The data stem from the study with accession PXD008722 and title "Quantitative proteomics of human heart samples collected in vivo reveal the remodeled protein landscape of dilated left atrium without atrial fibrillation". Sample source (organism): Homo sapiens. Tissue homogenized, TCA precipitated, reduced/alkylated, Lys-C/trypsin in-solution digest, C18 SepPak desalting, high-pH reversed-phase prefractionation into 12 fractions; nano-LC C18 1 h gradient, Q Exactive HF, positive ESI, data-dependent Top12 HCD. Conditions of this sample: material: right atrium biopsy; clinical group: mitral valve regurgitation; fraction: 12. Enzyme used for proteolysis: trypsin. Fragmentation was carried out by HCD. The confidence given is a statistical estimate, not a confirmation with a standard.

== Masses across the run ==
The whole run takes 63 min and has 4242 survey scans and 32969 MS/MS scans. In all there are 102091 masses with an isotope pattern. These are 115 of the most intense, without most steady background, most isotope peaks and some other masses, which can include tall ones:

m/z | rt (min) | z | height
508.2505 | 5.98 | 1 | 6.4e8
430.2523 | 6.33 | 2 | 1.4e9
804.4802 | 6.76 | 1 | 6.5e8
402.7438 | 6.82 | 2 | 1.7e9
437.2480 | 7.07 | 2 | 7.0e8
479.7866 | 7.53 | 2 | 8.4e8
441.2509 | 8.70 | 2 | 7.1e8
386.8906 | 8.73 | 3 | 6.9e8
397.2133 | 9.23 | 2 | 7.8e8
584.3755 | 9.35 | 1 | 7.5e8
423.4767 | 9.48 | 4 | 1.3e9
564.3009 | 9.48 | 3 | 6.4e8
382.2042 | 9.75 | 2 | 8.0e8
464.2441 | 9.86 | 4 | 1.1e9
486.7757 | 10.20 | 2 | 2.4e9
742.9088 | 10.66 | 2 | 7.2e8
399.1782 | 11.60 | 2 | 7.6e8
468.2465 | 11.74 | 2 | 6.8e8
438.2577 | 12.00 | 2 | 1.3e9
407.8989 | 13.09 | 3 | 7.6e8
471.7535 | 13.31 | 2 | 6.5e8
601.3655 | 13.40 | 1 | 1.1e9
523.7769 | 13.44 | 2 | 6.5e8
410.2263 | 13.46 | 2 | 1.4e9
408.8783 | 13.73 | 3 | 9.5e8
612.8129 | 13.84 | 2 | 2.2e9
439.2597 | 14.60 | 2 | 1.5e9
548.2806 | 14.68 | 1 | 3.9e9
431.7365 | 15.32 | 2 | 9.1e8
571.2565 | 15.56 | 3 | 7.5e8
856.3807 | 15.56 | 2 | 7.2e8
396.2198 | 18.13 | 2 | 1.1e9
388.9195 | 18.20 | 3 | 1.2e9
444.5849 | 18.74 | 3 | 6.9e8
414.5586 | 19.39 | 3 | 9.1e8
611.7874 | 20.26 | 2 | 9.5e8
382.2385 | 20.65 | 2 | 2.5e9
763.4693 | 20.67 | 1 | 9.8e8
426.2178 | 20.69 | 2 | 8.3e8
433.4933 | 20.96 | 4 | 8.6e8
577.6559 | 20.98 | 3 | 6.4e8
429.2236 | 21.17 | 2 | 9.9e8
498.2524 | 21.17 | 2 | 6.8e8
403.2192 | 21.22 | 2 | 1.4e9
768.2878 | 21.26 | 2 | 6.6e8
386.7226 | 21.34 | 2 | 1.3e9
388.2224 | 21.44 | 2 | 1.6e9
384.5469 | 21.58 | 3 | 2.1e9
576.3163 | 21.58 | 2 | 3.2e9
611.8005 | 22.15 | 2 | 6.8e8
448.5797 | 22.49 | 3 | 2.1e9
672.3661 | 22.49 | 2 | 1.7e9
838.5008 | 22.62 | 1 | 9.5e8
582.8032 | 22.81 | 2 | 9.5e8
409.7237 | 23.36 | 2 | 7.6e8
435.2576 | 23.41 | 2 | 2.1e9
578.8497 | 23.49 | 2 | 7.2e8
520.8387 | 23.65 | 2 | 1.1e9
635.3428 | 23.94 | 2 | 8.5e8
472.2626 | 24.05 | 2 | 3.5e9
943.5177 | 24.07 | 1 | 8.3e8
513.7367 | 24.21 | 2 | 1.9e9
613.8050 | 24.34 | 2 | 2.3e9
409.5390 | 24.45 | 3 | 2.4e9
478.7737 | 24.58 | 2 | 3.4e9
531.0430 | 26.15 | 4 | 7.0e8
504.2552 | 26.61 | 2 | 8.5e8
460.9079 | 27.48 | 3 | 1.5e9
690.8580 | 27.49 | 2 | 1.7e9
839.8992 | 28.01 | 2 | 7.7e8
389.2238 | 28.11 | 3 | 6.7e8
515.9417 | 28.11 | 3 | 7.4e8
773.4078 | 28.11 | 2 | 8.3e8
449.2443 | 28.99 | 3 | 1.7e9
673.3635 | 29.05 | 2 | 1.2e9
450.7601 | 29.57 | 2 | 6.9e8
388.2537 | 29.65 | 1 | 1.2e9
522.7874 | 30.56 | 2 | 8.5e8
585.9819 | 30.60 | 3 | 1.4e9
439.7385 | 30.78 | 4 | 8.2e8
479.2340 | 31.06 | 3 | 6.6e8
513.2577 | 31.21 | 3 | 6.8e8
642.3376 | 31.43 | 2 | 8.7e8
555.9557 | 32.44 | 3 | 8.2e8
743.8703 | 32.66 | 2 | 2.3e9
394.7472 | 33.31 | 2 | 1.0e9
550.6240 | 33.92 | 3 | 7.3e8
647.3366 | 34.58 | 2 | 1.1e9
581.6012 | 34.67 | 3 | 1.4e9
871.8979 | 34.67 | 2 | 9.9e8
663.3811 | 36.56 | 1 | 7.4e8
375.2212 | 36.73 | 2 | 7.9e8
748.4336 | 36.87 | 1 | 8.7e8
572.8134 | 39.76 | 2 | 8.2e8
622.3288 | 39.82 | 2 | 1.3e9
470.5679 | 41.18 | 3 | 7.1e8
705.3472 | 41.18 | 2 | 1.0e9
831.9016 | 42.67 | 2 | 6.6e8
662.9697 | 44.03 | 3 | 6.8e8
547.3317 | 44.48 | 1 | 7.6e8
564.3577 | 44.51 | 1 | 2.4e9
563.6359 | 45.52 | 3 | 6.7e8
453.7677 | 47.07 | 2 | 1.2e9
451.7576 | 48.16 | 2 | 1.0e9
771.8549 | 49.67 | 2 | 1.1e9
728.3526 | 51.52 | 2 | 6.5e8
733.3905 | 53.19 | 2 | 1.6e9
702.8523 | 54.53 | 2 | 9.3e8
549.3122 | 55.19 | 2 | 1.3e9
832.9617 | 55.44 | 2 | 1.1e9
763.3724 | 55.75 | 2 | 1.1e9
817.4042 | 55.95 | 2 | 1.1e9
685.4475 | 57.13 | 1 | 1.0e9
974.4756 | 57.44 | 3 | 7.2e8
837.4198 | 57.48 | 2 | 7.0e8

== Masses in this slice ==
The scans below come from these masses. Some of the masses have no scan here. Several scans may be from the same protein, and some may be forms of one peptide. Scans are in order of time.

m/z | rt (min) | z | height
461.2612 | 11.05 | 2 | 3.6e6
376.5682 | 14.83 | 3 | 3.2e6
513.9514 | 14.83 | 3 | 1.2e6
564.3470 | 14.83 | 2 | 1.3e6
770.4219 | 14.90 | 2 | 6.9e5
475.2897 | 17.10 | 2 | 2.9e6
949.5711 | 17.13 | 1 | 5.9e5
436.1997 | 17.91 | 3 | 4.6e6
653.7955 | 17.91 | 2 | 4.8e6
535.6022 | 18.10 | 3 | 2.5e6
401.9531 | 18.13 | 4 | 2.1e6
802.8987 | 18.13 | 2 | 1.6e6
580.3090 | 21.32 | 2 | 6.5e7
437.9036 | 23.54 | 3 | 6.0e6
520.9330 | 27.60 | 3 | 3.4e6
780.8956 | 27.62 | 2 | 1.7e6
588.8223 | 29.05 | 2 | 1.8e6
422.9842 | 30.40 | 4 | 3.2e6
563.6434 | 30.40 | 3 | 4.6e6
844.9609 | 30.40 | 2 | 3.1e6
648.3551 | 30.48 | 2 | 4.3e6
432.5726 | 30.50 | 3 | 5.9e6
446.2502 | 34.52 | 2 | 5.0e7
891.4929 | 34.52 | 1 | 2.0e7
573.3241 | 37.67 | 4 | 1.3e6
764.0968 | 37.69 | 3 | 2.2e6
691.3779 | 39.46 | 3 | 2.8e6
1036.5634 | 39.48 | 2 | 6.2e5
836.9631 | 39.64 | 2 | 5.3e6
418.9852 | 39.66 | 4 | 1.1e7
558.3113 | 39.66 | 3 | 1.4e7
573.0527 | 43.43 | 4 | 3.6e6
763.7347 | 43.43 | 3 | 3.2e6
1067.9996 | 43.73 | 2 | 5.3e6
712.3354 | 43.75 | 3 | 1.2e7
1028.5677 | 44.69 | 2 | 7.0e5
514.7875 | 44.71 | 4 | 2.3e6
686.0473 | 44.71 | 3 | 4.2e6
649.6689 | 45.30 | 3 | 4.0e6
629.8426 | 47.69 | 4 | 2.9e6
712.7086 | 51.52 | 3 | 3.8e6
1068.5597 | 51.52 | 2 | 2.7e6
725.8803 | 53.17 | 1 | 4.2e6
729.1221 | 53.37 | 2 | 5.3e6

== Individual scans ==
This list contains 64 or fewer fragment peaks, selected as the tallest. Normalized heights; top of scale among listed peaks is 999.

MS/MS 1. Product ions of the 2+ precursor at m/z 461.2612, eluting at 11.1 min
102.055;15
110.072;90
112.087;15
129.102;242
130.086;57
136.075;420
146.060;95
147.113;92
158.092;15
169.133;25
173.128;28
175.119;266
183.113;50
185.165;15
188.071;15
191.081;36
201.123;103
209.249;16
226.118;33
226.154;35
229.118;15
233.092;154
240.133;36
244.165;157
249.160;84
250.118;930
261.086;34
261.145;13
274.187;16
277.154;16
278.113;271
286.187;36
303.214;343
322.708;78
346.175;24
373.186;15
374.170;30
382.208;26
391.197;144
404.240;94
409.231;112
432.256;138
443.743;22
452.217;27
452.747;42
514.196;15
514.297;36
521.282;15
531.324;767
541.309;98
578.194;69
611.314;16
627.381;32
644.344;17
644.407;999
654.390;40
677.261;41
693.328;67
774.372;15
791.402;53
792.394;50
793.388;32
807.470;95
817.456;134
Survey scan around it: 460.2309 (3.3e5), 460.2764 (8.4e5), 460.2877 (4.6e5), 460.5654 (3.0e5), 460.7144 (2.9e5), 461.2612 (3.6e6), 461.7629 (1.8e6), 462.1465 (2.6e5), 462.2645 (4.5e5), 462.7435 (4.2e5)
First choice: NYIVEKR - 0.99
Protein: Titin (TTN, Q8WZ42)
Assignments:
imm(E) 102.055
imm(R-NH3) 112.087
imm(Y) 136.075
y(1)-NH3 158.092
y(1) 175.119
int VE-CO 201.123
int VE 229.118
int YI-CO 249.160
a(2) 250.118
b(2)-NH3 261.086
int YI 277.154
b(2) 278.113
y(2)-NH3 286.187
y(2) 303.214
y(5)^2 322.708
b(3)-H2O 373.186
b(3)-NH3 374.170
b(3) 391.197
y(6)^2 404.240
y(3) 432.256
precursor-NH3^2 452.747
y(4)-NH3 514.297
y(4) 531.324
y(5)-NH3 627.381
y(5) 644.407
y(6) 807.470

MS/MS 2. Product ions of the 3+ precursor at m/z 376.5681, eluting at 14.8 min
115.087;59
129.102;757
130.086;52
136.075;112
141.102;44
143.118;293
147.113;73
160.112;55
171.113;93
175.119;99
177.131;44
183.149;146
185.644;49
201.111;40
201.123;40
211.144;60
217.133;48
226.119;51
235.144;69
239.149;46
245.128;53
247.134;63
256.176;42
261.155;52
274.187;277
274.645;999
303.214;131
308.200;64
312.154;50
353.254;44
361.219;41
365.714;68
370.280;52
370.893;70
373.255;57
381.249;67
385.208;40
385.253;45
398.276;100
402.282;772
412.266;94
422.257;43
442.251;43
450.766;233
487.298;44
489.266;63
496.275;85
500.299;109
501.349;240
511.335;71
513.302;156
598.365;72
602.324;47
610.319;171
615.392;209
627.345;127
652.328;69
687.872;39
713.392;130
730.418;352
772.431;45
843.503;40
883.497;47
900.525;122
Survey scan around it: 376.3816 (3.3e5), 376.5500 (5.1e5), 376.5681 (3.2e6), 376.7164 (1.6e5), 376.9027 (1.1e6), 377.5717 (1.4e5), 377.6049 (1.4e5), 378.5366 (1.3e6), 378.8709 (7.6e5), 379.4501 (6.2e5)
First choice: KVGIDNVVRK - 0.99
Protein: Titin (TTN, Q8WZ42)
Assignments:
y(1)-H2O 129.102
y(1)-NH3 130.086
int GI-CO 143.118
y(1) 147.113
int GI 171.113
b(2)-NH3 211.144
int VR 256.176
y(2) 303.214
y(5)^2 308.200
y(6)^2 365.714
a(4) 370.280
precursor-NH3^3 370.893
b(4)-NH3 381.249
int VGID 385.208
y(3)-NH3 385.253
b(4) 398.276
y(3) 402.282
y(7)^2 422.257
y(8)-NH3^2 442.251
y(8)^2 450.766
b(5)-NH3 496.275
y(9)^2 500.299
y(4) 501.349
b(5) 513.302
y(5)-NH3 598.365
b(6)-NH3 610.319
y(5) 615.392
b(6) 627.345
y(6)-NH3 713.392
y(6) 730.418
y(7) 843.503
y(8)-NH3 883.497
y(8) 900.525

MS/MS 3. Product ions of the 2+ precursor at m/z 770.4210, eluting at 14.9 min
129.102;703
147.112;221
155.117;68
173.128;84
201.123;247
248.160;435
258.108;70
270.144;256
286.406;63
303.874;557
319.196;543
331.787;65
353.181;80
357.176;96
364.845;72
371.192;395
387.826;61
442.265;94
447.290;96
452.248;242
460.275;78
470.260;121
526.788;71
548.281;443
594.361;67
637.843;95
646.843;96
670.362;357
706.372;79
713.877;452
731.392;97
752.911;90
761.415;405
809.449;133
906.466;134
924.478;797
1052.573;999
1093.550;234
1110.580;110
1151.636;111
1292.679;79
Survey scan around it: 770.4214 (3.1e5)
First choice: LSSTVKDTNFKATK - 0.99
Protein: Titin (TTN, Q8WZ42)
Assignments:
y(1)-H2O 129.102
y(1) 147.112
a(2) 173.128
b(2) 201.123
y(2) 248.160
b(3)-H2O 270.144
y(3) 319.196
b(4)-H2O 371.192
y(4) 447.290
b(5)-H2O 470.260
y(9)^2 526.788
y(5) 594.361
b(12)-H2O^2 637.843
b(12)^2 646.843
y(12)^2 670.362
y(13)^2 713.877
b(7) 731.392
precursor-H2O^2 761.415
y(7) 809.449
y(8)-H2O 906.466
y(8) 924.478
y(9) 1052.573
b(10) 1093.550
y(10) 1151.636
b(12) 1292.679

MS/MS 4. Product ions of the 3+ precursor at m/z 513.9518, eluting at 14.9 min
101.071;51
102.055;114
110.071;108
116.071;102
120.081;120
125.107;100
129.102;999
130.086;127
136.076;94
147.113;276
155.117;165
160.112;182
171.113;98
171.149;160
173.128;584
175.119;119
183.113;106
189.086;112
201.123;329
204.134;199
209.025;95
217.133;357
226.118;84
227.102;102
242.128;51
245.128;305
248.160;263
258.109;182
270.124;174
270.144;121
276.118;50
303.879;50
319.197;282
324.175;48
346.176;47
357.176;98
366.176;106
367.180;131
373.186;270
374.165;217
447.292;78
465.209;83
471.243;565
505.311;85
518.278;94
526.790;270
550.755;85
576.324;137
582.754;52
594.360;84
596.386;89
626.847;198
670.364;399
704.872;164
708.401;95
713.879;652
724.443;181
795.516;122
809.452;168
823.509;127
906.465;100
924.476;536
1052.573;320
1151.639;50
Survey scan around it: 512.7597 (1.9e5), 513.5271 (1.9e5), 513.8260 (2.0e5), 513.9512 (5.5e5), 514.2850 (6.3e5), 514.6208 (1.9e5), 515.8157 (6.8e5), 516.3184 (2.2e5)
Same neutral mass as scan 3, at another charge and at about the same time. Shared peaks include that scan's y(5), y(7), y(8), y(9), y(9)^2, y(10), y(12)^2 and y(13)^2.
First choice: LSSTVKDTNFKATK - 0.99
Protein: Titin (TTN, Q8WZ42)
Assignments:
y(2)-NH3^2 116.071
imm(F) 120.081
y(1)-H2O 129.102
y(1)-NH3 130.086
y(1) 147.113
a(2) 173.128
b(2)-H2O 183.113
int ST 189.086
b(2) 201.123
y(2) 248.160
int SST-H2O 258.109
b(3)-H2O 270.144
int SST 276.118
y(3) 319.197
y(4) 447.292
y(9)-NH3^2 518.278
y(9)^2 526.790
y(10)^2 576.324
y(5) 594.360
y(11)^2 626.847
y(12)^2 670.364
y(13)-H2O^2 704.872
y(6) 708.401
y(13)^2 713.879
y(7) 809.452
y(8)-H2O 906.465
y(8) 924.476
y(9) 1052.573
y(10) 1151.639

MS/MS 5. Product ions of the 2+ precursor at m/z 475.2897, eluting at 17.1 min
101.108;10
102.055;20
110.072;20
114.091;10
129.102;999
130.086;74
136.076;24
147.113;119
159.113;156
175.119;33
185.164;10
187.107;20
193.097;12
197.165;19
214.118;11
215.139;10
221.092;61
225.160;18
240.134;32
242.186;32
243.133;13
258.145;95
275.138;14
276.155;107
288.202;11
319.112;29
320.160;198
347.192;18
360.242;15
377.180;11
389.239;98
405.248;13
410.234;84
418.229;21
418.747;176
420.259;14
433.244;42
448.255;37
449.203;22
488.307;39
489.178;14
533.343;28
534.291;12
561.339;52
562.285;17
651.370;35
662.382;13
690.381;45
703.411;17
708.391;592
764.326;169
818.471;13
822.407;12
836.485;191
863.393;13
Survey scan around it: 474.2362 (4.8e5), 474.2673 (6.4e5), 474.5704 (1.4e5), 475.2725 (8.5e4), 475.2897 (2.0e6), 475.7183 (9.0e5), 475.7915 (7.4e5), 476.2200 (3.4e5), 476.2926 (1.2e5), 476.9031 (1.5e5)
First choice: IKGYVIEK - 0.99
Protein: Titin (TTN, Q8WZ42)
Assignments:
imm(K) 101.108
imm(E) 102.055
y(1)-H2O 129.102
y(1)-NH3 130.086
imm(Y) 136.076
y(1) 147.113
int GY-CO 193.097
int IE-CO 215.139
int GY 221.092
b(2)-NH3 225.160
b(2) 242.186
int IE 243.133
y(2)-H2O 258.145
y(2) 276.155
int GYV 320.160
y(3) 389.239
y(7)-NH3^2 410.234
y(7)^2 418.747
int GYVI 433.244
int KGYV 448.255
y(4) 488.307
a(5) 533.343
b(5) 561.339
y(5) 651.370
y(6)-H2O 690.381
y(6) 708.391
y(7)-H2O 818.471
y(7) 836.485

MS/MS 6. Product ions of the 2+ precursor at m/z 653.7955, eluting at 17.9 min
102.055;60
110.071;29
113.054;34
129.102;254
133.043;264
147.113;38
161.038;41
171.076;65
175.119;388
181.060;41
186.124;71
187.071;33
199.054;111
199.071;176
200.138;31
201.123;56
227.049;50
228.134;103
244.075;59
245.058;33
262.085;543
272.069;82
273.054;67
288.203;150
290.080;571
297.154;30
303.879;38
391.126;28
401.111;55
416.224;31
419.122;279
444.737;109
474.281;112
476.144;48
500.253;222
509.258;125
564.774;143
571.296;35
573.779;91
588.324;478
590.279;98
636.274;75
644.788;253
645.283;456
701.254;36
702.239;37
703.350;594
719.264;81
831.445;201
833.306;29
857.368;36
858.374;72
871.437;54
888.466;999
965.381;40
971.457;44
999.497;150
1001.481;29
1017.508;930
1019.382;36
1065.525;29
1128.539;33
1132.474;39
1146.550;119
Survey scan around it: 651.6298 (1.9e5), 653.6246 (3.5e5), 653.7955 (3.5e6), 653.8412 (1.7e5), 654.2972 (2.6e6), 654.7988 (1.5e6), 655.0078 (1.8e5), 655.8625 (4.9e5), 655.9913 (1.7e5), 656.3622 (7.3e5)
First choice: C[+57.0215]EEGKDNWIR - 0.99
Protein: Titin (TTN, Q8WZ42)
Assignments:
imm(E) 102.055
a(1) 133.043
y(1) 175.119
int GK 186.124
int EG 187.071
a(2) 262.085
b(2)-H2O 272.069
y(2) 288.203
b(2) 290.080
a(3) 391.126
b(3)-H2O 401.111
y(6)^2 416.224
b(3) 419.122
y(7)^2 444.737
y(3) 474.281
b(4) 476.144
y(8)-H2O^2 500.253
y(8)^2 509.258
y(9)-H2O^2 564.774
y(4)-NH3 571.296
y(9)^2 573.779
y(4) 588.324
precursor-H2O^2 644.788
precursor-NH3^2 645.283
b(6)-H2O 701.254
b(6)-NH3 702.239
y(5) 703.350
b(6) 719.264
y(6) 831.445
b(7) 833.306
y(7)-NH3 871.437
y(7) 888.466
y(8)-H2O 999.497
y(8) 1017.508
b(8) 1019.382
y(9)-H2O 1128.539
b(9) 1132.474
y(9) 1146.550

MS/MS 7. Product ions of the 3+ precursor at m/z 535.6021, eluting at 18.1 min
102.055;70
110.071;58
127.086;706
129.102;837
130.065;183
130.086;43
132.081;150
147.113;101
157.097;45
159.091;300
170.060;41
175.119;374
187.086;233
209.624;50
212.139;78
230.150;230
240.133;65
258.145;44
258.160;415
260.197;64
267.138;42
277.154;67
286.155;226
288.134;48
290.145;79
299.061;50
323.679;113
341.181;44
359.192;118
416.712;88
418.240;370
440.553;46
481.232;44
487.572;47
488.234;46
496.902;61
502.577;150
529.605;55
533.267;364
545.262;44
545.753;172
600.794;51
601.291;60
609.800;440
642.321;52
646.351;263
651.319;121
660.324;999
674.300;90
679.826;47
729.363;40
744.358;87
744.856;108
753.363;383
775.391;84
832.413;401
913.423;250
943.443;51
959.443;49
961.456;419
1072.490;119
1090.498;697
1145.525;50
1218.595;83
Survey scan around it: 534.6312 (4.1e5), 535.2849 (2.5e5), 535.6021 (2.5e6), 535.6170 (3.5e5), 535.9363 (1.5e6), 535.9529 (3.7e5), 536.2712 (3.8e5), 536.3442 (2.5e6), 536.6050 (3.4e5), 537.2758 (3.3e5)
First choice: VWTKEEGELDKDR - 0.99
Protein: Titin (TTN, Q8WZ42)
Assignments:
imm(E) 102.055
imm(W) 159.091
y(1) 175.119
y(3)^2 209.624
int TK-H2O 212.139
int TK 230.150
int KE-H2O 240.133
int KE 258.145
a(2) 258.160
y(4)^2 267.138
b(2) 286.155
int WT 288.134
y(2) 290.145
y(5)^2 323.679
int TKE-H2O 341.181
int TKE 359.192
y(7)^2 416.712
y(3) 418.240
y(11)^3 440.553
y(8)^2 481.232
int TKEE 488.234
y(12)^3 502.577
y(4) 533.267
y(9)^2 545.753
y(10)-H2O^2 600.794
y(10)-NH3^2 601.291
y(10)^2 609.800
y(5) 646.351
y(11)-H2O^2 651.319
y(11)^2 660.324
y(12)-H2O^2 744.358
y(12)-NH3^2 744.856
y(12)^2 753.363
y(6) 775.391
y(7) 832.413
y(8)-H2O 943.443
b(8) 959.443
y(8) 961.456
y(9)-H2O 1072.490
y(9) 1090.498
y(10) 1218.595

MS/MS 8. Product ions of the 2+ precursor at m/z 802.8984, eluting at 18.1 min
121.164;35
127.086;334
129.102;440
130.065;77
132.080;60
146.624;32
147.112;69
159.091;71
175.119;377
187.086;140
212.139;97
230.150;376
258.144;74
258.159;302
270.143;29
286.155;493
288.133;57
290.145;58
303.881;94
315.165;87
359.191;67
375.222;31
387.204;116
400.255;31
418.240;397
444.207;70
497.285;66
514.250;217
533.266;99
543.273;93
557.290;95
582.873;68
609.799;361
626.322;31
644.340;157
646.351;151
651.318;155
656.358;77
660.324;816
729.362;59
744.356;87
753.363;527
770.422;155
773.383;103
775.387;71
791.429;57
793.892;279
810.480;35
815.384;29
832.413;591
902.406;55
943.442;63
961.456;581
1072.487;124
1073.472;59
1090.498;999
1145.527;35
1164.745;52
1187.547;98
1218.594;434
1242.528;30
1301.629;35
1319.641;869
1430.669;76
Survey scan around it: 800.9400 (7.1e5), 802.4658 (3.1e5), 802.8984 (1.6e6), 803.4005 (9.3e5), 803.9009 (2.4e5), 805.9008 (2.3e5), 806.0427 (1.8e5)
Same neutral mass as scan 7, at another charge and at about the same time. Shared peaks include that scan's y(6), y(7), y(8), y(9), y(10), y(10)^2, y(11)^2 and y(12)^2.
First choice: VWTKEEGELDKDR - 0.99
Protein: Titin (TTN, Q8WZ42)
Assignments:
imm(W) 159.091
y(1) 175.119
int TK-H2O 212.139
int TK 230.150
int KE 258.144
a(2) 258.159
b(2) 286.155
int WT 288.133
y(2) 290.145
int TKE 359.191
b(3) 387.204
y(3) 418.240
int KEEG 444.207
b(4)-H2O 497.285
y(4) 533.266
y(10)^2 609.799
b(5)-H2O 626.322
b(5) 644.340
y(5) 646.351
y(11)-H2O^2 651.318
y(11)^2 660.324
y(12)-H2O^2 744.356
y(12)^2 753.363
b(6) 773.383
y(6) 775.387
precursor-H2O^2 793.892
y(7)-NH3 815.384
y(7) 832.413
y(8)-H2O 943.442
y(8) 961.456
y(9)-H2O 1072.487
y(9)-NH3 1073.472
y(9) 1090.498
b(10) 1187.547
y(10) 1218.594
y(11)-H2O 1301.629
y(11) 1319.641
b(12) 1430.669

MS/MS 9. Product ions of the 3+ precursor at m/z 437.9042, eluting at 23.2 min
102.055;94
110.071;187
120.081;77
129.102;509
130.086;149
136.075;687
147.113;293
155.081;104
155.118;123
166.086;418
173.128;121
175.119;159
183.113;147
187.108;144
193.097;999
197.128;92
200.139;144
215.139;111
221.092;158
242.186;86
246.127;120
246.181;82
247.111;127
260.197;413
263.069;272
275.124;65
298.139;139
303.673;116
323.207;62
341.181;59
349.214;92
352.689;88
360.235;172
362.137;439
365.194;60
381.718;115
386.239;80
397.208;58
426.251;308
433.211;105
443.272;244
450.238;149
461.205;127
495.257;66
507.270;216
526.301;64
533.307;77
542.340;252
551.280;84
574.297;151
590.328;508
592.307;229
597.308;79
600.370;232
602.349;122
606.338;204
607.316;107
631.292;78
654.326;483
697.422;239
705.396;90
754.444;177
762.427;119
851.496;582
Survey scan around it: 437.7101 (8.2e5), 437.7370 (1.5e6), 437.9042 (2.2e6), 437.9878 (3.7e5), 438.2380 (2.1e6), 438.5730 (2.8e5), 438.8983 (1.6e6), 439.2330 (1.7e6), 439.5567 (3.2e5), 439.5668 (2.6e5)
First choice: VM[+15.9949]DVPGPPKDLK - 0.99
Protein: Titin (TTN, Q8WZ42)
Assignments:
y(1)-H2O 129.102
y(1)-NH3 130.086
y(1) 147.113
b(2)-CH4SO 183.113
y(2)-H2O 242.186
b(2) 247.111
y(2) 260.197
b(3)-CH4SO 298.139
int PPK 323.207
int PKD 341.181
y(6)^2 349.214
b(3) 362.137
b(4)-CH4SO 397.208
y(8)^2 426.251
a(4) 433.211
b(4) 461.205
b(6)-CH4SO 551.280
b(11)-H2O^2 574.297
int PGPPKD 592.307
y(5) 600.370
y(6) 697.422
y(7) 754.444
y(8) 851.496

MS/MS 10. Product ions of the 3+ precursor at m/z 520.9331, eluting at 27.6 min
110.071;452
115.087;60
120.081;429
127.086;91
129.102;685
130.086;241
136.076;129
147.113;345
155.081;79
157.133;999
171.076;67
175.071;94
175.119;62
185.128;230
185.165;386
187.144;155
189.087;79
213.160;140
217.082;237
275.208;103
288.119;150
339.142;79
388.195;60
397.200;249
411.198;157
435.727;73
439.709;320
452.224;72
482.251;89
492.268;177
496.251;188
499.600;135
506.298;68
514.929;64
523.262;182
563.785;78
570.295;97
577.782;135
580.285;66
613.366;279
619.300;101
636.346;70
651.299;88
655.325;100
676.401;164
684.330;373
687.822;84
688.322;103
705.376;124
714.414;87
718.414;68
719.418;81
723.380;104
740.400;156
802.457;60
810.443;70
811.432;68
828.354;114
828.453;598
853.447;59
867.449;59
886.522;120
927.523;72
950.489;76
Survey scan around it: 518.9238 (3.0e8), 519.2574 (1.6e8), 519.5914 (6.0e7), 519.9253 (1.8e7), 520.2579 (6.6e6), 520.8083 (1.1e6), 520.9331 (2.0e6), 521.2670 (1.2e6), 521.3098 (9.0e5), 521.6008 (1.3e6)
First choice: DSLRPDHGLYM[+15.9949]IK - 0.99
Protein: Titin (TTN, Q8WZ42)
Assignments:
imm(H) 110.071
y(1)-H2O 129.102
y(1)-NH3 130.086
imm(Y) 136.076
y(1) 147.113
a(2) 175.071
b(7)^2 411.198
b(8)^2 439.709
b(9)^2 496.251
precursor-CH4SO^3 499.600
y(4)-CH4SO 506.298
precursor-H2O^3 514.929
y(4) 570.295
b(10)^2 577.782
b(11)^2 651.299
y(6)-CH4SO 676.401
b(6) 684.330
y(12)^2 723.380
y(6) 740.400

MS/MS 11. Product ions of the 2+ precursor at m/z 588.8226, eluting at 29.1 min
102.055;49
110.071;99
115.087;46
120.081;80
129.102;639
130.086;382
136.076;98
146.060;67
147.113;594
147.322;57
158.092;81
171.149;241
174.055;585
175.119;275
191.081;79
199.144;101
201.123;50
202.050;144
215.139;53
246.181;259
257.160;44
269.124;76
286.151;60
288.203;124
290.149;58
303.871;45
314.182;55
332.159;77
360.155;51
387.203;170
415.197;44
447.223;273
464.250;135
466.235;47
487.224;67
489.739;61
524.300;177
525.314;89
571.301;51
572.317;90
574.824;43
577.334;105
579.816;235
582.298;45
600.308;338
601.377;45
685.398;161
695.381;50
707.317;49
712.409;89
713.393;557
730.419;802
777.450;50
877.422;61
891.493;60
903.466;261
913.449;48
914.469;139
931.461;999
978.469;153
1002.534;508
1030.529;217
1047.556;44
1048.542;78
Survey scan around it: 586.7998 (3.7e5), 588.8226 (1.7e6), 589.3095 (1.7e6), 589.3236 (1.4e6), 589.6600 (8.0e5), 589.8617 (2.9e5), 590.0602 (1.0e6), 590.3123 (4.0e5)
First choice: ERNSLLW[+31.9898]VK - 0.45; ERNSILW[+31.9898]VK - 0.45
Protein: Titin (TTN, Q8WZ42)
Assignments (top candidate):
a(1) 102.055
y(1)-H2O 129.102
y(1)-NH3 130.086
y(1) 147.113
int SL 201.123
y(2) 246.181
b(2)-NH3 269.124
b(2) 286.151
int LW[+31.9898] 332.159
y(3)-NH3 447.223
y(3) 464.250
b(7)^2 466.235
b(4) 487.224
y(8)^2 524.300
a(5) 572.317
y(4) 577.334
precursor-H2O^2 579.816
b(5)-H2O 582.298
b(5) 600.308
a(6) 685.398
b(6)-H2O 695.381
b(6) 713.393
y(6) 777.450
y(7) 891.493
a(7) 903.466
b(7)-H2O 913.449
b(7) 931.461
a(8) 1002.534
b(8) 1030.529

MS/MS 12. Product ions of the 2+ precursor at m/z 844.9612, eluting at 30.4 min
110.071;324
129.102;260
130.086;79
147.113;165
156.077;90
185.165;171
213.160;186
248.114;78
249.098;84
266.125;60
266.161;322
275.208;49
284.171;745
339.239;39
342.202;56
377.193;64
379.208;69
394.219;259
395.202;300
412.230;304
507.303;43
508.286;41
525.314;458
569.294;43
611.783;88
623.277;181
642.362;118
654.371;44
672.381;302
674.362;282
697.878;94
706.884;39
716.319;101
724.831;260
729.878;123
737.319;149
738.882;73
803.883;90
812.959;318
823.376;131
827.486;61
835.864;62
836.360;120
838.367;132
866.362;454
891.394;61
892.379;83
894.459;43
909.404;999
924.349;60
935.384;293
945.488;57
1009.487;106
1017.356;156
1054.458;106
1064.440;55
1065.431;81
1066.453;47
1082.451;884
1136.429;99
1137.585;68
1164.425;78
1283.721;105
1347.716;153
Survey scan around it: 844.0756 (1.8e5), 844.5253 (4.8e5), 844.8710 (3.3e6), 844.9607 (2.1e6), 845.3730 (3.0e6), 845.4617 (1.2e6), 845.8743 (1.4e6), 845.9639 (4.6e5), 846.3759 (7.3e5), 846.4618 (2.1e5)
First choice: IVEPLKDIETM[+15.9949]EKK - 0.90
Protein: Titin (TTN, Q8WZ42)
Assignments:
y(1)-H2O 129.102
y(1)-NH3 130.086
y(1) 147.113
a(2) 185.165
b(2) 213.160
y(2) 275.208
b(3) 342.202
y(9)^2 569.294
y(11)-CH4SO^2 642.362
y(11)^2 674.362
y(12)-CH4SO^2 706.884
y(12)-H2O^2 729.878
y(12)^2 738.882
precursor-CH4SO^2 812.959
y(7) 894.459
y(8)-CH4SO 945.488
y(8) 1009.487
y(9) 1137.585
y(11)-CH4SO 1283.721
y(11) 1347.716

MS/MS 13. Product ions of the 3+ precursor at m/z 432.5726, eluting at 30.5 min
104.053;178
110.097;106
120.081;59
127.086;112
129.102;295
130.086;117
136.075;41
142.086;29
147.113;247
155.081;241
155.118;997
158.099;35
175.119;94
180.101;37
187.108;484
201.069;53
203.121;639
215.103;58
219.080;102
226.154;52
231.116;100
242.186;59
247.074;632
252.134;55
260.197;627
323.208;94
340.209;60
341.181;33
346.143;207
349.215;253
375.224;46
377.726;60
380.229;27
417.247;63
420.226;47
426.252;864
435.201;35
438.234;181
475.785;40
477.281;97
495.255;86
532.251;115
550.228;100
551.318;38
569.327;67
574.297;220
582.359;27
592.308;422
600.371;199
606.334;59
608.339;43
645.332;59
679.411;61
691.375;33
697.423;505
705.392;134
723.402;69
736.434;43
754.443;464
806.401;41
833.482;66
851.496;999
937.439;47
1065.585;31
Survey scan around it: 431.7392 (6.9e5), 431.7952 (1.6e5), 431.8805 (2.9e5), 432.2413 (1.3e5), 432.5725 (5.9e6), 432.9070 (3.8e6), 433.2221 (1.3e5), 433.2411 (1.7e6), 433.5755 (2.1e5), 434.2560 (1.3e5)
Against scan 9, the neutral mass is about 15.99 Da lighter. The peaks in common include scan 9's y(1), y(2), y(5), y(6), y(6)^2, y(7), y(8) and y(8)^2. Shifted by that mass: that scan's b(2) to 231.116, b(3) to 346.143.
First choice: VMDVPGPPKDLK - 0.99
Protein: Titin (TTN, Q8WZ42)
Assignments:
imm(M) 104.053
int PG-CO 127.086
y(1)-H2O 129.102
y(1)-NH3 130.086
y(1) 147.113
int PG 155.081
int DV-CO 187.108
a(2) 203.121
int DV 215.103
int MD-CO 219.080
int PK 226.154
b(2) 231.116
y(2)-H2O 242.186
int MD 247.074
int PGP 252.134
y(2) 260.197
int PPK 323.208
y(6)-H2O^2 340.209
int PKD 341.181
b(3) 346.143
y(6)^2 349.215
y(3) 375.224
y(7)^2 377.726
int GPPK 380.229
y(8)-H2O^2 417.247
y(8)^2 426.252
int PPKD 438.234
y(9)^2 475.785
int PGPPK 477.281
int PPKDL 551.318
y(5)-H2O 582.359
int PGPPKD 592.308
y(5) 600.371
y(6)-H2O 679.411
y(6) 697.423
y(7)-H2O 736.434
y(7) 754.443
y(8)-H2O 833.482
y(8) 851.496
y(10) 1065.585

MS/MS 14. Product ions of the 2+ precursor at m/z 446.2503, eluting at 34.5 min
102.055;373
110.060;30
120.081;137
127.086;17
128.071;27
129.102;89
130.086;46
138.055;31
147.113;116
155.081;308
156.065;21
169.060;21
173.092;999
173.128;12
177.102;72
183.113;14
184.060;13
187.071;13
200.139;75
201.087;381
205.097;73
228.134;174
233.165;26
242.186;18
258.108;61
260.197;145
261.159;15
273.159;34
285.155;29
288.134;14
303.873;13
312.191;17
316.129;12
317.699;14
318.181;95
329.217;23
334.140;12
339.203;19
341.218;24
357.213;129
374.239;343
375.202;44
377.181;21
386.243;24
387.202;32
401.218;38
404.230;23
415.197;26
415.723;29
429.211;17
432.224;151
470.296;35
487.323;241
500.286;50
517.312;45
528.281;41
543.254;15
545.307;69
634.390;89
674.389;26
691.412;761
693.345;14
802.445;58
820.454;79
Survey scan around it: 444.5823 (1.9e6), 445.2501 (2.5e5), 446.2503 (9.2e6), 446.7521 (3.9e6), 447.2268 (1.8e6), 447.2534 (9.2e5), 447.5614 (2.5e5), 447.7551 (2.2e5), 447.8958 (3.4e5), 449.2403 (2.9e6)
First choice: AEGFINLK - 0.99
Protein: Titin (TTN, Q8WZ42)
Assignments:
imm(E) 102.055
imm(F) 120.081
y(1)-H2O 129.102
y(1)-NH3 130.086
y(1) 147.113
int EG-H2O 169.060
a(2) 173.092
int GF-CO 177.102
int EG 187.071
int IN-CO 200.139
b(2) 201.087
int GF 205.097
int IN 228.134
int FI-CO 233.165
y(2)-H2O 242.186
b(3) 258.108
y(2) 260.197
int FI 261.159
int EGF-H2O 316.129
y(5)^2 317.699
int GFI 318.181
int EGF 334.140
int INL 341.218
y(3)-NH3 357.213
y(3) 374.239
int FIN 375.202
int GFIN 432.224
y(4)-NH3 470.296
y(4) 487.323
y(5) 634.390
y(6)-NH3 674.389
y(6) 691.412
y(7)-H2O 802.445
y(7) 820.454

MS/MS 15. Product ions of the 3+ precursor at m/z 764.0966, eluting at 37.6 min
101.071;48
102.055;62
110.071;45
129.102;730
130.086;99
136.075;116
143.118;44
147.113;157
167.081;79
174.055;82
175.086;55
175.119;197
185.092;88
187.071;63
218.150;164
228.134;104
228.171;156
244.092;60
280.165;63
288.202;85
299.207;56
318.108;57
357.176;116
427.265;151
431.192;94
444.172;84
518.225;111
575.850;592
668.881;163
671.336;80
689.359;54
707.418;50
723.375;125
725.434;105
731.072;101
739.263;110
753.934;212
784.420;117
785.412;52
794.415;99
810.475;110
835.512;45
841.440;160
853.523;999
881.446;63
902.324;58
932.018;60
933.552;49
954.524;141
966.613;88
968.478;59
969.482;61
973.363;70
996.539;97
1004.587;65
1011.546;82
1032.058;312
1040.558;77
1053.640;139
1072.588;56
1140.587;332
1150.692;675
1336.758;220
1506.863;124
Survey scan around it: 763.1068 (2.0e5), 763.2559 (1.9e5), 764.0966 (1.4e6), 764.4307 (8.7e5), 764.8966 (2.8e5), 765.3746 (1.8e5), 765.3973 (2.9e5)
First choice: VKAENEIGIGEPSLPSRPVVAK - 0.99
Protein: Titin (TTN, Q8WZ42)
Assignments:
imm(E) 102.055
y(1)-H2O 129.102
y(1)-NH3 130.086
y(1) 147.113
int PS-H2O 167.081
int PS 185.092
int GE 187.071
y(2) 218.150
int GIG 228.134
b(2) 228.171
int EN 244.092
b(3) 299.207
int NEI 357.176
y(8)^2 427.265
int AENE 444.172
y(11)^2 575.850
y(13)^2 668.881
b(6) 671.336
y(21)^3 731.072
y(15)^2 753.934
b(7) 784.420
y(16)^2 810.475
y(8)-H2O 835.512
b(8) 841.440
y(8) 853.523
y(18)^2 932.018
b(9) 954.524
y(9) 966.613
y(19)^2 996.539
b(10) 1011.546
y(20)^2 1032.058
y(10) 1053.640
b(21)^2 1072.588
b(11) 1140.587
y(11) 1150.692
y(13) 1336.758
y(15) 1506.863

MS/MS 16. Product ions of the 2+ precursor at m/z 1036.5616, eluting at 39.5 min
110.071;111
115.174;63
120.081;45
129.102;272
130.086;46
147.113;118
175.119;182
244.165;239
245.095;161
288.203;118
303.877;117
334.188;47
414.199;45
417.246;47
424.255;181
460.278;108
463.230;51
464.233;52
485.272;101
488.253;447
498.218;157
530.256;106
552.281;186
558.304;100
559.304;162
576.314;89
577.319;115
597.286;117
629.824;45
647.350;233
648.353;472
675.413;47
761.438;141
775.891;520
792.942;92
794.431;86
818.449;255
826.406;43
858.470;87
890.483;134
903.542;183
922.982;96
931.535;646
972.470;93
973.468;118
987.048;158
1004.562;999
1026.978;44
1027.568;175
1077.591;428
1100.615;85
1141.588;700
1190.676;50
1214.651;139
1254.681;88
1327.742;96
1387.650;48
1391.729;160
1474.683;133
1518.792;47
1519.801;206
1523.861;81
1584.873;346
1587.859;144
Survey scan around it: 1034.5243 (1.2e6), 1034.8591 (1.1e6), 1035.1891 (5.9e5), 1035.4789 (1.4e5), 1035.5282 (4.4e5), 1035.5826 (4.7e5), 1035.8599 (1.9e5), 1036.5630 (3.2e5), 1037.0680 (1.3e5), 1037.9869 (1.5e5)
First choice: VKAGEPVHIPADVTGLPM[+15.9949]PK - 0.99
Protein: Titin (TTN, Q8WZ42)
Assignments:
imm(H) 110.071
y(1)-H2O 129.102
y(1)-NH3 130.086
y(1) 147.113
y(2) 244.165
int PM[+15.9949] 245.095
int PVH 334.188
y(4)-CH4SO 424.255
int EPVH 463.230
b(5) 485.272
y(4) 488.253
b(13)-H2O^2 648.353
b(16)^2 792.942
y(15)^2 794.431
b(8) 818.449
y(8) 858.470
a(9) 903.542
y(18)^2 922.982
b(9) 931.535
precursor-CH4SO^2 1004.562
y(11)-CH4SO 1077.591
y(11) 1141.588
y(12)-CH4SO 1190.676
b(12) 1214.651
y(12) 1254.681
y(13)-CH4SO 1327.742
y(13) 1391.729
y(15)-CH4SO 1523.861
b(16) 1584.873
y(15) 1587.859

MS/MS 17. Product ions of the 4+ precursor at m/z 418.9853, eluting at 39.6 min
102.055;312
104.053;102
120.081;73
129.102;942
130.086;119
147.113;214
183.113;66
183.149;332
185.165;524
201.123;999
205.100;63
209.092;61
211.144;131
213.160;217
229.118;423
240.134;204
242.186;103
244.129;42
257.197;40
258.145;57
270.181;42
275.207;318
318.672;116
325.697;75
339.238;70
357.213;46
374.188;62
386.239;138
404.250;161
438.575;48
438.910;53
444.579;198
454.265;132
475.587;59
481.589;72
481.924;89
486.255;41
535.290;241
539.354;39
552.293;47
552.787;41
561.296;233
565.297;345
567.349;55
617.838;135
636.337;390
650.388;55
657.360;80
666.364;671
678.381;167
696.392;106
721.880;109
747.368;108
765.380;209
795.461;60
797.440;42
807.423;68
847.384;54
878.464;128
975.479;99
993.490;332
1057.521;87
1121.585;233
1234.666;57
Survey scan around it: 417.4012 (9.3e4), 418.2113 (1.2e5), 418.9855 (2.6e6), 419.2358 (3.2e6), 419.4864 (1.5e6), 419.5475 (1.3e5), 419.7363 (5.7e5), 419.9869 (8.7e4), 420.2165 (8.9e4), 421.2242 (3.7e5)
Against scan 12, the neutral mass is about 16.00 Da lighter. Shared peaks include scan 12's b(2), y(1) and y(2). Moved by the same mass, divided by the ion's charge: that scan's y(7) to 878.464, y(8) to 993.490, y(9) to 1121.585, y(9)^2 to 561.296, y(11)^2 to 666.364.
First choice: IVEPLKDIETMEKK - 0.99
Protein: Titin (TTN, Q8WZ42)
Assignments:
imm(E) 102.055
imm(M) 104.053
y(1)-H2O 129.102
y(1)-NH3 130.086
y(1) 147.113
int PL-CO 183.149
a(2) 185.165
int VE-CO 201.123
int PL 211.144
b(2) 213.160
int VE 229.118
int EK-H2O 240.134
int LK 242.186
int KD 244.129
y(2)-H2O 257.197
int EK 258.145
y(2) 275.207
y(5)^2 318.672
int PLK 339.238
int LKD 357.213
y(6)-H2O^2 374.188
y(3)-H2O 386.239
y(3) 404.250
y(11)^3 444.579
int PLKD 454.265
int KDIE 486.255
y(4) 535.290
y(9)-H2O^2 552.293
y(9)-NH3^2 552.787
y(9)^2 561.296
int PLKDI 567.349
y(10)^2 617.838
y(5) 636.337
y(11)-H2O^2 657.360
y(11)^2 666.364
int PLKDIE 696.392
y(12)-H2O^2 721.880
y(6)-H2O 747.368
y(6) 765.380
b(7) 795.461
y(7) 878.464
y(8)-H2O 975.479
y(8) 993.490
y(9) 1121.585
y(10) 1234.666

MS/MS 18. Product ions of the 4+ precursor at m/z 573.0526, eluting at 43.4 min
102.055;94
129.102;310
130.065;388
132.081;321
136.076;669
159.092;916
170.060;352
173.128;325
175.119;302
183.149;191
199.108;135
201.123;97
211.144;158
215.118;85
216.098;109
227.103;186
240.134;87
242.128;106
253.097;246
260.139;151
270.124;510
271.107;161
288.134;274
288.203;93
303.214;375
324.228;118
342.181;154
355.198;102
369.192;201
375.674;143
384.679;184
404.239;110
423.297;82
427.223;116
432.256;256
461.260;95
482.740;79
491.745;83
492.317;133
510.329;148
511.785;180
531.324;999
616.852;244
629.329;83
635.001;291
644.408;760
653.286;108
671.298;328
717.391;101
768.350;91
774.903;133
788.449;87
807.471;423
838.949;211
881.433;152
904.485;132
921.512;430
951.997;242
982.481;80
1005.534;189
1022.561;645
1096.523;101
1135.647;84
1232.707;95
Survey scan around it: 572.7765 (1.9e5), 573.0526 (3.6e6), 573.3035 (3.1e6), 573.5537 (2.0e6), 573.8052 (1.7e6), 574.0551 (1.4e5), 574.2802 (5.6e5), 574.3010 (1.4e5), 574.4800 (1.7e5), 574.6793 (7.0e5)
Compared with scan 1, the neutral mass is about 1367.67 Da heavier. Shared peaks include that scan's y(1), y(2), y(3), y(4), y(5), y(6) and y(6)^2.
First choice: WTVPEKDGGSPITNYIVEKR - 0.99
Protein: Titin (TTN, Q8WZ42)
Assignments:
imm(E) 102.055
imm(Y) 136.076
imm(W) 159.092
int TV-CO 173.128
y(1) 175.119
int PI-CO 183.149
int PE-CO 199.108
int TV 201.123
int PI 211.144
int TN 216.098
int PE 227.103
a(2) 260.139
b(2)-H2O 270.124
b(2) 288.134
y(2) 303.214
int PEK 355.198
b(3)-H2O 369.192
y(6)^2 404.239
y(3) 432.256
y(7)^2 461.260
y(8)^2 511.785
y(4) 531.324
y(10)^2 616.852
y(17)^3 635.001
y(5) 644.408
y(13)^2 717.391
y(14)^2 774.903
y(6) 807.471
y(15)^2 838.949
y(7)-NH3 904.485
y(7) 921.512
y(17)^2 951.997
y(8)-NH3 1005.534
y(8) 1022.561
y(9) 1135.647
y(10) 1232.707

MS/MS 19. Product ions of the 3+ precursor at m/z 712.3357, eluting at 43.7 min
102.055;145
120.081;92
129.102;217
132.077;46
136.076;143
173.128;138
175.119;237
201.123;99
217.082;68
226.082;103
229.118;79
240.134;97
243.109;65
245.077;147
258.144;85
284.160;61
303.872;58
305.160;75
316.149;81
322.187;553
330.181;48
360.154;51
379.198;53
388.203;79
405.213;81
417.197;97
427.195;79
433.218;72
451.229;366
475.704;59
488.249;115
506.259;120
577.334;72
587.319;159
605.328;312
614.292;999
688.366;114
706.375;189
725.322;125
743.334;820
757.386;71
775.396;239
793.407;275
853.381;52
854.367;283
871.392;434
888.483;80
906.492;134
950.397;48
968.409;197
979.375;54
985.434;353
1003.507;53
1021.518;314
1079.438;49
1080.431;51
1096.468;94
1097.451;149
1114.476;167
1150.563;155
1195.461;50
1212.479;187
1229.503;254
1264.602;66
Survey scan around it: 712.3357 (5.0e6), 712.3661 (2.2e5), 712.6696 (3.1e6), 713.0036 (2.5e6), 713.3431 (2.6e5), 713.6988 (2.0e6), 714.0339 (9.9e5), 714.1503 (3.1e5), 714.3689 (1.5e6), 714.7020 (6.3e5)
First choice: KEFTVTSLDENQEYEFR - 0.99
Protein: Titin (TTN, Q8WZ42)
Assignments:
imm(E) 102.055
imm(F) 120.081
imm(Y) 136.076
int TV-CO 173.128
y(1) 175.119
int TV 201.123
int DE-CO 217.082
int LD 229.118
b(2)-H2O 240.134
int NQ 243.109
int DE 245.077
b(2) 258.144
y(2)-NH3 305.160
int SLD 316.149
y(2) 322.187
b(7)-H2O^2 388.203
b(3) 405.213
int TSLD 417.197
y(6)-H2O^2 427.195
y(3)-H2O 433.218
y(3) 451.229
b(4)-H2O 488.249
b(4) 506.259
a(5) 577.334
b(5)-H2O 587.319
b(5) 605.328
y(4) 614.292
b(6)-H2O 688.366
b(6) 706.375
y(5)-H2O 725.322
y(5) 743.334
b(7)-H2O 775.396
b(7) 793.407
y(6)-H2O 853.381
y(6)-NH3 854.367
y(6) 871.392
b(8)-H2O 888.483
b(8) 906.492
y(7)-NH3 968.409
y(7) 985.434
b(9)-H2O 1003.507
b(9) 1021.518
y(8)-H2O 1096.468
y(8)-NH3 1097.451
y(8) 1114.476
b(10) 1150.563
y(9)-NH3 1212.479
y(9) 1229.503
b(11) 1264.602

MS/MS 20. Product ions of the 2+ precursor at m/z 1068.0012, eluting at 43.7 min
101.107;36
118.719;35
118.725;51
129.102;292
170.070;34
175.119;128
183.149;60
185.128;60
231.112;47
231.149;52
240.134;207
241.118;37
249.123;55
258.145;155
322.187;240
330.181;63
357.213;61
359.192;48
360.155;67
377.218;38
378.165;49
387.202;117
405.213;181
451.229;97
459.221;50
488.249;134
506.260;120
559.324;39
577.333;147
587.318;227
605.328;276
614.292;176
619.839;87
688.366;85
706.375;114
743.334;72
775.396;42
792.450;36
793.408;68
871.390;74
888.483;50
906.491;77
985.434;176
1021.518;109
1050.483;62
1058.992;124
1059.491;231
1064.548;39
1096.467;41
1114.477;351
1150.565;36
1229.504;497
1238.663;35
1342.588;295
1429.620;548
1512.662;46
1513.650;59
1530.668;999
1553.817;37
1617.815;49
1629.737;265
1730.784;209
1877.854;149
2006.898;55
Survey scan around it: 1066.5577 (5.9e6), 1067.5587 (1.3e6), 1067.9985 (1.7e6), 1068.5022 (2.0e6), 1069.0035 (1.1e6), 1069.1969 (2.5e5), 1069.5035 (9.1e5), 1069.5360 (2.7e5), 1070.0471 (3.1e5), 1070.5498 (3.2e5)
Same neutral mass as scan 19, at another charge and at about the same time. Shared peaks include that scan's y(2), y(3), y(4), y(5), y(6), y(7), y(8) and y(9).
First choice: KEFTVTSLDENQEYEFR - 0.99
Protein: Titin (TTN, Q8WZ42)
Assignments:
a(1) 101.107
y(1) 175.119
int FT-H2O 231.112
b(2)-H2O 240.134
b(2)-NH3 241.118
int FT 249.123
b(2) 258.145
y(2) 322.187
int EFT-H2O 360.155
a(3) 377.218
int EFT 378.165
b(3)-H2O 387.202
b(3) 405.213
y(3) 451.229
b(4)-H2O 488.249
b(4) 506.260
a(5) 577.333
b(5)-H2O 587.318
b(5) 605.328
y(4) 614.292
b(6)-H2O 688.366
b(6) 706.375
y(5) 743.334
b(7)-H2O 775.396
b(7) 793.408
y(6) 871.390
b(8)-H2O 888.483
b(8) 906.491
y(7) 985.434
b(9) 1021.518
precursor-H2O^2 1058.992
precursor-NH3^2 1059.491
y(8)-H2O 1096.467
y(8) 1114.477
b(10) 1150.565
y(9) 1229.504
y(10) 1342.588
y(11) 1429.620
y(12)-H2O 1512.662
y(12)-NH3 1513.650
y(12) 1530.668
y(13) 1629.737
y(14) 1730.784
y(15) 1877.854
y(16) 2006.898

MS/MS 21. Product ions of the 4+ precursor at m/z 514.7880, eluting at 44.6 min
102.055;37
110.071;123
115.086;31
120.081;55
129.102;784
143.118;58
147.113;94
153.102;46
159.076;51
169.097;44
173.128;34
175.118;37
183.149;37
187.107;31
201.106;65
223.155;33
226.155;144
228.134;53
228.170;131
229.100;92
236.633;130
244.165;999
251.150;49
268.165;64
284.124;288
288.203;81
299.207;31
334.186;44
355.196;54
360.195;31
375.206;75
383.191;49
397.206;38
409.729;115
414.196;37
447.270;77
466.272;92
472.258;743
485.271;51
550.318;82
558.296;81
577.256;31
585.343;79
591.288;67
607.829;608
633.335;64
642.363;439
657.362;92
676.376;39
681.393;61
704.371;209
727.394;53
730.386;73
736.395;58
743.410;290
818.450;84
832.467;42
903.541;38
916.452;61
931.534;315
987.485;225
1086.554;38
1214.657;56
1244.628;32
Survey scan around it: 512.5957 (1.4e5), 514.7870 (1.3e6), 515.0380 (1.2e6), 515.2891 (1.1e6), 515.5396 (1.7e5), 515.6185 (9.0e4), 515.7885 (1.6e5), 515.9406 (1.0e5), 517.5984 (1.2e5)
Compared with scan 16, this peptide measures about 15.99 Da lighter. The peaks in common include that scan's b(5), b(8), b(9), b(12), y(1) and y(2). Moved by the same mass: that scan's y(4) to 472.258.
First choice: VKAGEPVHIPADVTGLPMPK - 0.99
Protein: Titin (TTN, Q8WZ42)
Assignments:
imm(E) 102.055
imm(H) 110.071
y(1)-H2O 129.102
y(1) 147.113
int TG 159.076
int PA 169.097
int PM-CO 201.106
int HI-CO 223.155
y(2)-H2O 226.155
b(2) 228.170
int PM 229.100
y(4)^2 236.633
y(2) 244.165
int HI 251.150
int GLP 268.165
int GEP 284.124
b(3) 299.207
int PVH 334.186
y(3) 375.206
int GEPV 383.191
int IPAD 397.206
b(8)^2 409.729
int PVHI 447.270
b(9)^2 466.272
y(4) 472.258
b(5) 485.271
b(11)^2 550.318
y(5) 585.343
b(12)^2 607.829
y(6) 642.363
b(13)^2 657.362
b(7) 681.393
b(15)-H2O^2 727.394
b(15)^2 736.395
y(7) 743.410
b(8) 818.450
b(17)-H2O^2 832.467
a(9) 903.541
b(9) 931.534
b(12) 1214.657

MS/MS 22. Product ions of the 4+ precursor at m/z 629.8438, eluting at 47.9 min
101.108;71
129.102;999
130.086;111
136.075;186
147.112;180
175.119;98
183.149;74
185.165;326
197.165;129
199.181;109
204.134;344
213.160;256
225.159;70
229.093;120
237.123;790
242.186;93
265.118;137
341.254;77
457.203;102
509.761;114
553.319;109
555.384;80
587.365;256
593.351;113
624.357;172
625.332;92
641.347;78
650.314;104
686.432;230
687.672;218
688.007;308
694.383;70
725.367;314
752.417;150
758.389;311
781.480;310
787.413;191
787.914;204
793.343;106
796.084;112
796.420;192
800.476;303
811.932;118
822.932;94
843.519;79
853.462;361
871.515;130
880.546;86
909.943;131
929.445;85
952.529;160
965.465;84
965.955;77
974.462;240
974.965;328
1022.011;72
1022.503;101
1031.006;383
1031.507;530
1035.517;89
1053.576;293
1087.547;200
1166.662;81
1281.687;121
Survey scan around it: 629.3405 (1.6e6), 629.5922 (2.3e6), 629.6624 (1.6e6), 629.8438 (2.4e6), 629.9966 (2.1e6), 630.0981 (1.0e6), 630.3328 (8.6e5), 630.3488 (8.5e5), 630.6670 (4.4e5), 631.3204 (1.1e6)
First choice: FRVLAVNAAGESDPAHVPEPVLVK isolated at M+1 - 0.85
Protein: Titin (TTN, Q8WZ42)
Assignments:
imm(K) 101.108
y(1)-H2O 129.102
y(1)-NH3 130.086
y(1) 147.112
y(3)-H2O 341.254
y(5) 555.384
b(5) 587.365
y(11)^2 593.351
b(6) 686.432
y(13)^2 694.383
y(7) 781.480
y(15)^2 787.413
y(15)^2 13C 787.914
b(7) 800.476
y(16)^2 822.932
a(8) 843.519
b(8) 871.515
y(8) 880.546

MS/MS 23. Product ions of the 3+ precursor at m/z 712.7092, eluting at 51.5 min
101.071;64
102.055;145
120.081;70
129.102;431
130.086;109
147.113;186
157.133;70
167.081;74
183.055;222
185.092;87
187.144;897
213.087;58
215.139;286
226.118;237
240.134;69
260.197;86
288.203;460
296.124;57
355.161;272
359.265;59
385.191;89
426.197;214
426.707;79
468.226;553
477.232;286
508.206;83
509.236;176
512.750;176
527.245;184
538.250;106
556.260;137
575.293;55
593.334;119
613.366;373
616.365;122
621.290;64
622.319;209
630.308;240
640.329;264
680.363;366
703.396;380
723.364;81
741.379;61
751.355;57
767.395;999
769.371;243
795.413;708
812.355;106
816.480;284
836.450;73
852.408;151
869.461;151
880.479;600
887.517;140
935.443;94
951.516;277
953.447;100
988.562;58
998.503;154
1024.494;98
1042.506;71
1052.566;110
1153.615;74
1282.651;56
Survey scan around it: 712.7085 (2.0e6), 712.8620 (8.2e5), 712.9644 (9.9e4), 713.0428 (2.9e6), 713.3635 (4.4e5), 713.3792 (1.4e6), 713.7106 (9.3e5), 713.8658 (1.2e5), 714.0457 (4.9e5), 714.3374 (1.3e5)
First choice: TLPQEATIETTAISSSM[+15.9949]VIK - 0.99
Protein: Titin (TTN, Q8WZ42)
Assignments:
imm(Q) 101.071
imm(E) 102.055
y(1)-H2O 129.102
y(1)-NH3 130.086
y(1) 147.113
a(2) 187.144
b(2) 215.139
y(2) 260.197
int PQE 355.161
y(3) 359.265
int PQEA 426.197
int PQEAT 527.245
y(5) 593.334
y(6)-CH4SO 616.365
b(6)-H2O 622.319
b(6) 640.329
y(6) 680.363
y(7)-CH4SO 703.396
b(7)-H2O 723.364
b(7) 741.379
y(7) 767.395
y(8)-CH4SO 816.480
b(8)-H2O 836.450
y(8) 880.479
y(9)-CH4SO 887.517
y(9) 951.516
y(10)-CH4SO 988.562
y(10) 1052.566
y(11) 1153.615
y(12) 1282.651

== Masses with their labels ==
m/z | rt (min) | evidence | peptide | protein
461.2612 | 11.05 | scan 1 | NYIVEKR | TTN
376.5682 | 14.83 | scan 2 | KVGIDNVVRK | TTN
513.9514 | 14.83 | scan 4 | LSSTVKDTNFKATK | TTN
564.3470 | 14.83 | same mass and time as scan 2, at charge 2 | KVGIDNVVRK | TTN
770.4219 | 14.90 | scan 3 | LSSTVKDTNFKATK | TTN
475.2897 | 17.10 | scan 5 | IKGYVIEK | TTN
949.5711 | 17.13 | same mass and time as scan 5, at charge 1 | IKGYVIEK | TTN
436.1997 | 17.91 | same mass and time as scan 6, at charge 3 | C[+57.0215]EEGKDNWIR | TTN
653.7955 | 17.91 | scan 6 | C[+57.0215]EEGKDNWIR | TTN
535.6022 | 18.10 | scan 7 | VWTKEEGELDKDR | TTN
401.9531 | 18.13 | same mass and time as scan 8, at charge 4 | VWTKEEGELDKDR | TTN
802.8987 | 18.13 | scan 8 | VWTKEEGELDKDR | TTN
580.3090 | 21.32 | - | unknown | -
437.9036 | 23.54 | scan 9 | VM[+15.9949]DVPGPPKDLK | TTN
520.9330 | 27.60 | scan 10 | DSLRPDHGLYM[+15.9949]IK | TTN
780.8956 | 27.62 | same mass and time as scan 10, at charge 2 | DSLRPDHGLYM[+15.9949]IK | TTN
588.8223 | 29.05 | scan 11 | ERNSLLW[+31.9898]VK (I or L uncertain) | TTN
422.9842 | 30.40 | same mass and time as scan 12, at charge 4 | IVEPLKDIETM[+15.9949]EKK | TTN
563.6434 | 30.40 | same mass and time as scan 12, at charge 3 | IVEPLKDIETM[+15.9949]EKK | TTN
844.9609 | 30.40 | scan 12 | IVEPLKDIETM[+15.9949]EKK | TTN
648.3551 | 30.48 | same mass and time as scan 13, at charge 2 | VMDVPGPPKDLK | TTN
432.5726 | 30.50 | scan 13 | VMDVPGPPKDLK | TTN
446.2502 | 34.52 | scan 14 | AEGFINLK | TTN
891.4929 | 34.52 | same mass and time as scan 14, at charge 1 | AEGFINLK | TTN
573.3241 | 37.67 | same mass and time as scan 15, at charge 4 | VKAENEIGIGEPSLPSRPVVAK | TTN
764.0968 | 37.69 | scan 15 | VKAENEIGIGEPSLPSRPVVAK | TTN
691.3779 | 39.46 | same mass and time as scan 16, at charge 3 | VKAGEPVHIPADVTGLPM[+15.9949]PK | TTN
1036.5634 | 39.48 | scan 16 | VKAGEPVHIPADVTGLPM[+15.9949]PK | TTN
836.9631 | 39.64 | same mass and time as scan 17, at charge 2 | IVEPLKDIETMEKK | TTN
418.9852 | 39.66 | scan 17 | IVEPLKDIETMEKK | TTN
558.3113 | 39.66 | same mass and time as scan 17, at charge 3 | IVEPLKDIETMEKK | TTN
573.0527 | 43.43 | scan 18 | WTVPEKDGGSPITNYIVEKR | TTN
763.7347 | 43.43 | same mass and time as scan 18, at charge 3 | WTVPEKDGGSPITNYIVEKR | TTN
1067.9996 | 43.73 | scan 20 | KEFTVTSLDENQEYEFR | TTN
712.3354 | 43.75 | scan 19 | KEFTVTSLDENQEYEFR | TTN
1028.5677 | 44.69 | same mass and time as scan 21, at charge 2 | VKAGEPVHIPADVTGLPMPK | TTN
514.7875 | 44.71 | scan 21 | VKAGEPVHIPADVTGLPMPK | TTN
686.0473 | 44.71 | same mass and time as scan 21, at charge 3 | VKAGEPVHIPADVTGLPMPK | TTN
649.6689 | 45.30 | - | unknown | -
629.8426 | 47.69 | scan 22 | FRVLAVNAAGESDPAHVPEPVLVK isolated at M+1 | TTN
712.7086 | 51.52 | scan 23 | TLPQEATIETTAISSSM[+15.9949]VIK | TTN
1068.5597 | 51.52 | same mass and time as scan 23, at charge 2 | TLPQEATIETTAISSSM[+15.9949]VIK | TTN
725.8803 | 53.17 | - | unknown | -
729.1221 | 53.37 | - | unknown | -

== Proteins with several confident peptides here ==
- Scans 1, 2, 3, 4, 5, 6, 7, 8, 9, 10, 11, 12, 13, 14, 15, 16, 17, 18, 19, 20, 21, 22 and 23: 17 peptides of Titin (TTN, Q8WZ42). These scans cover residues 13663-13676, 14005-14012, 14258-14267, 14760-14773, 15031-15050, 15697-15709, 16064-16076, 16337-16356, 16835-16846, 16870-16877, 17491-17510, 18114-18137, 19397-19418, 19487-19503, 19569-19578 and 20059-20067 of its 34350 residues.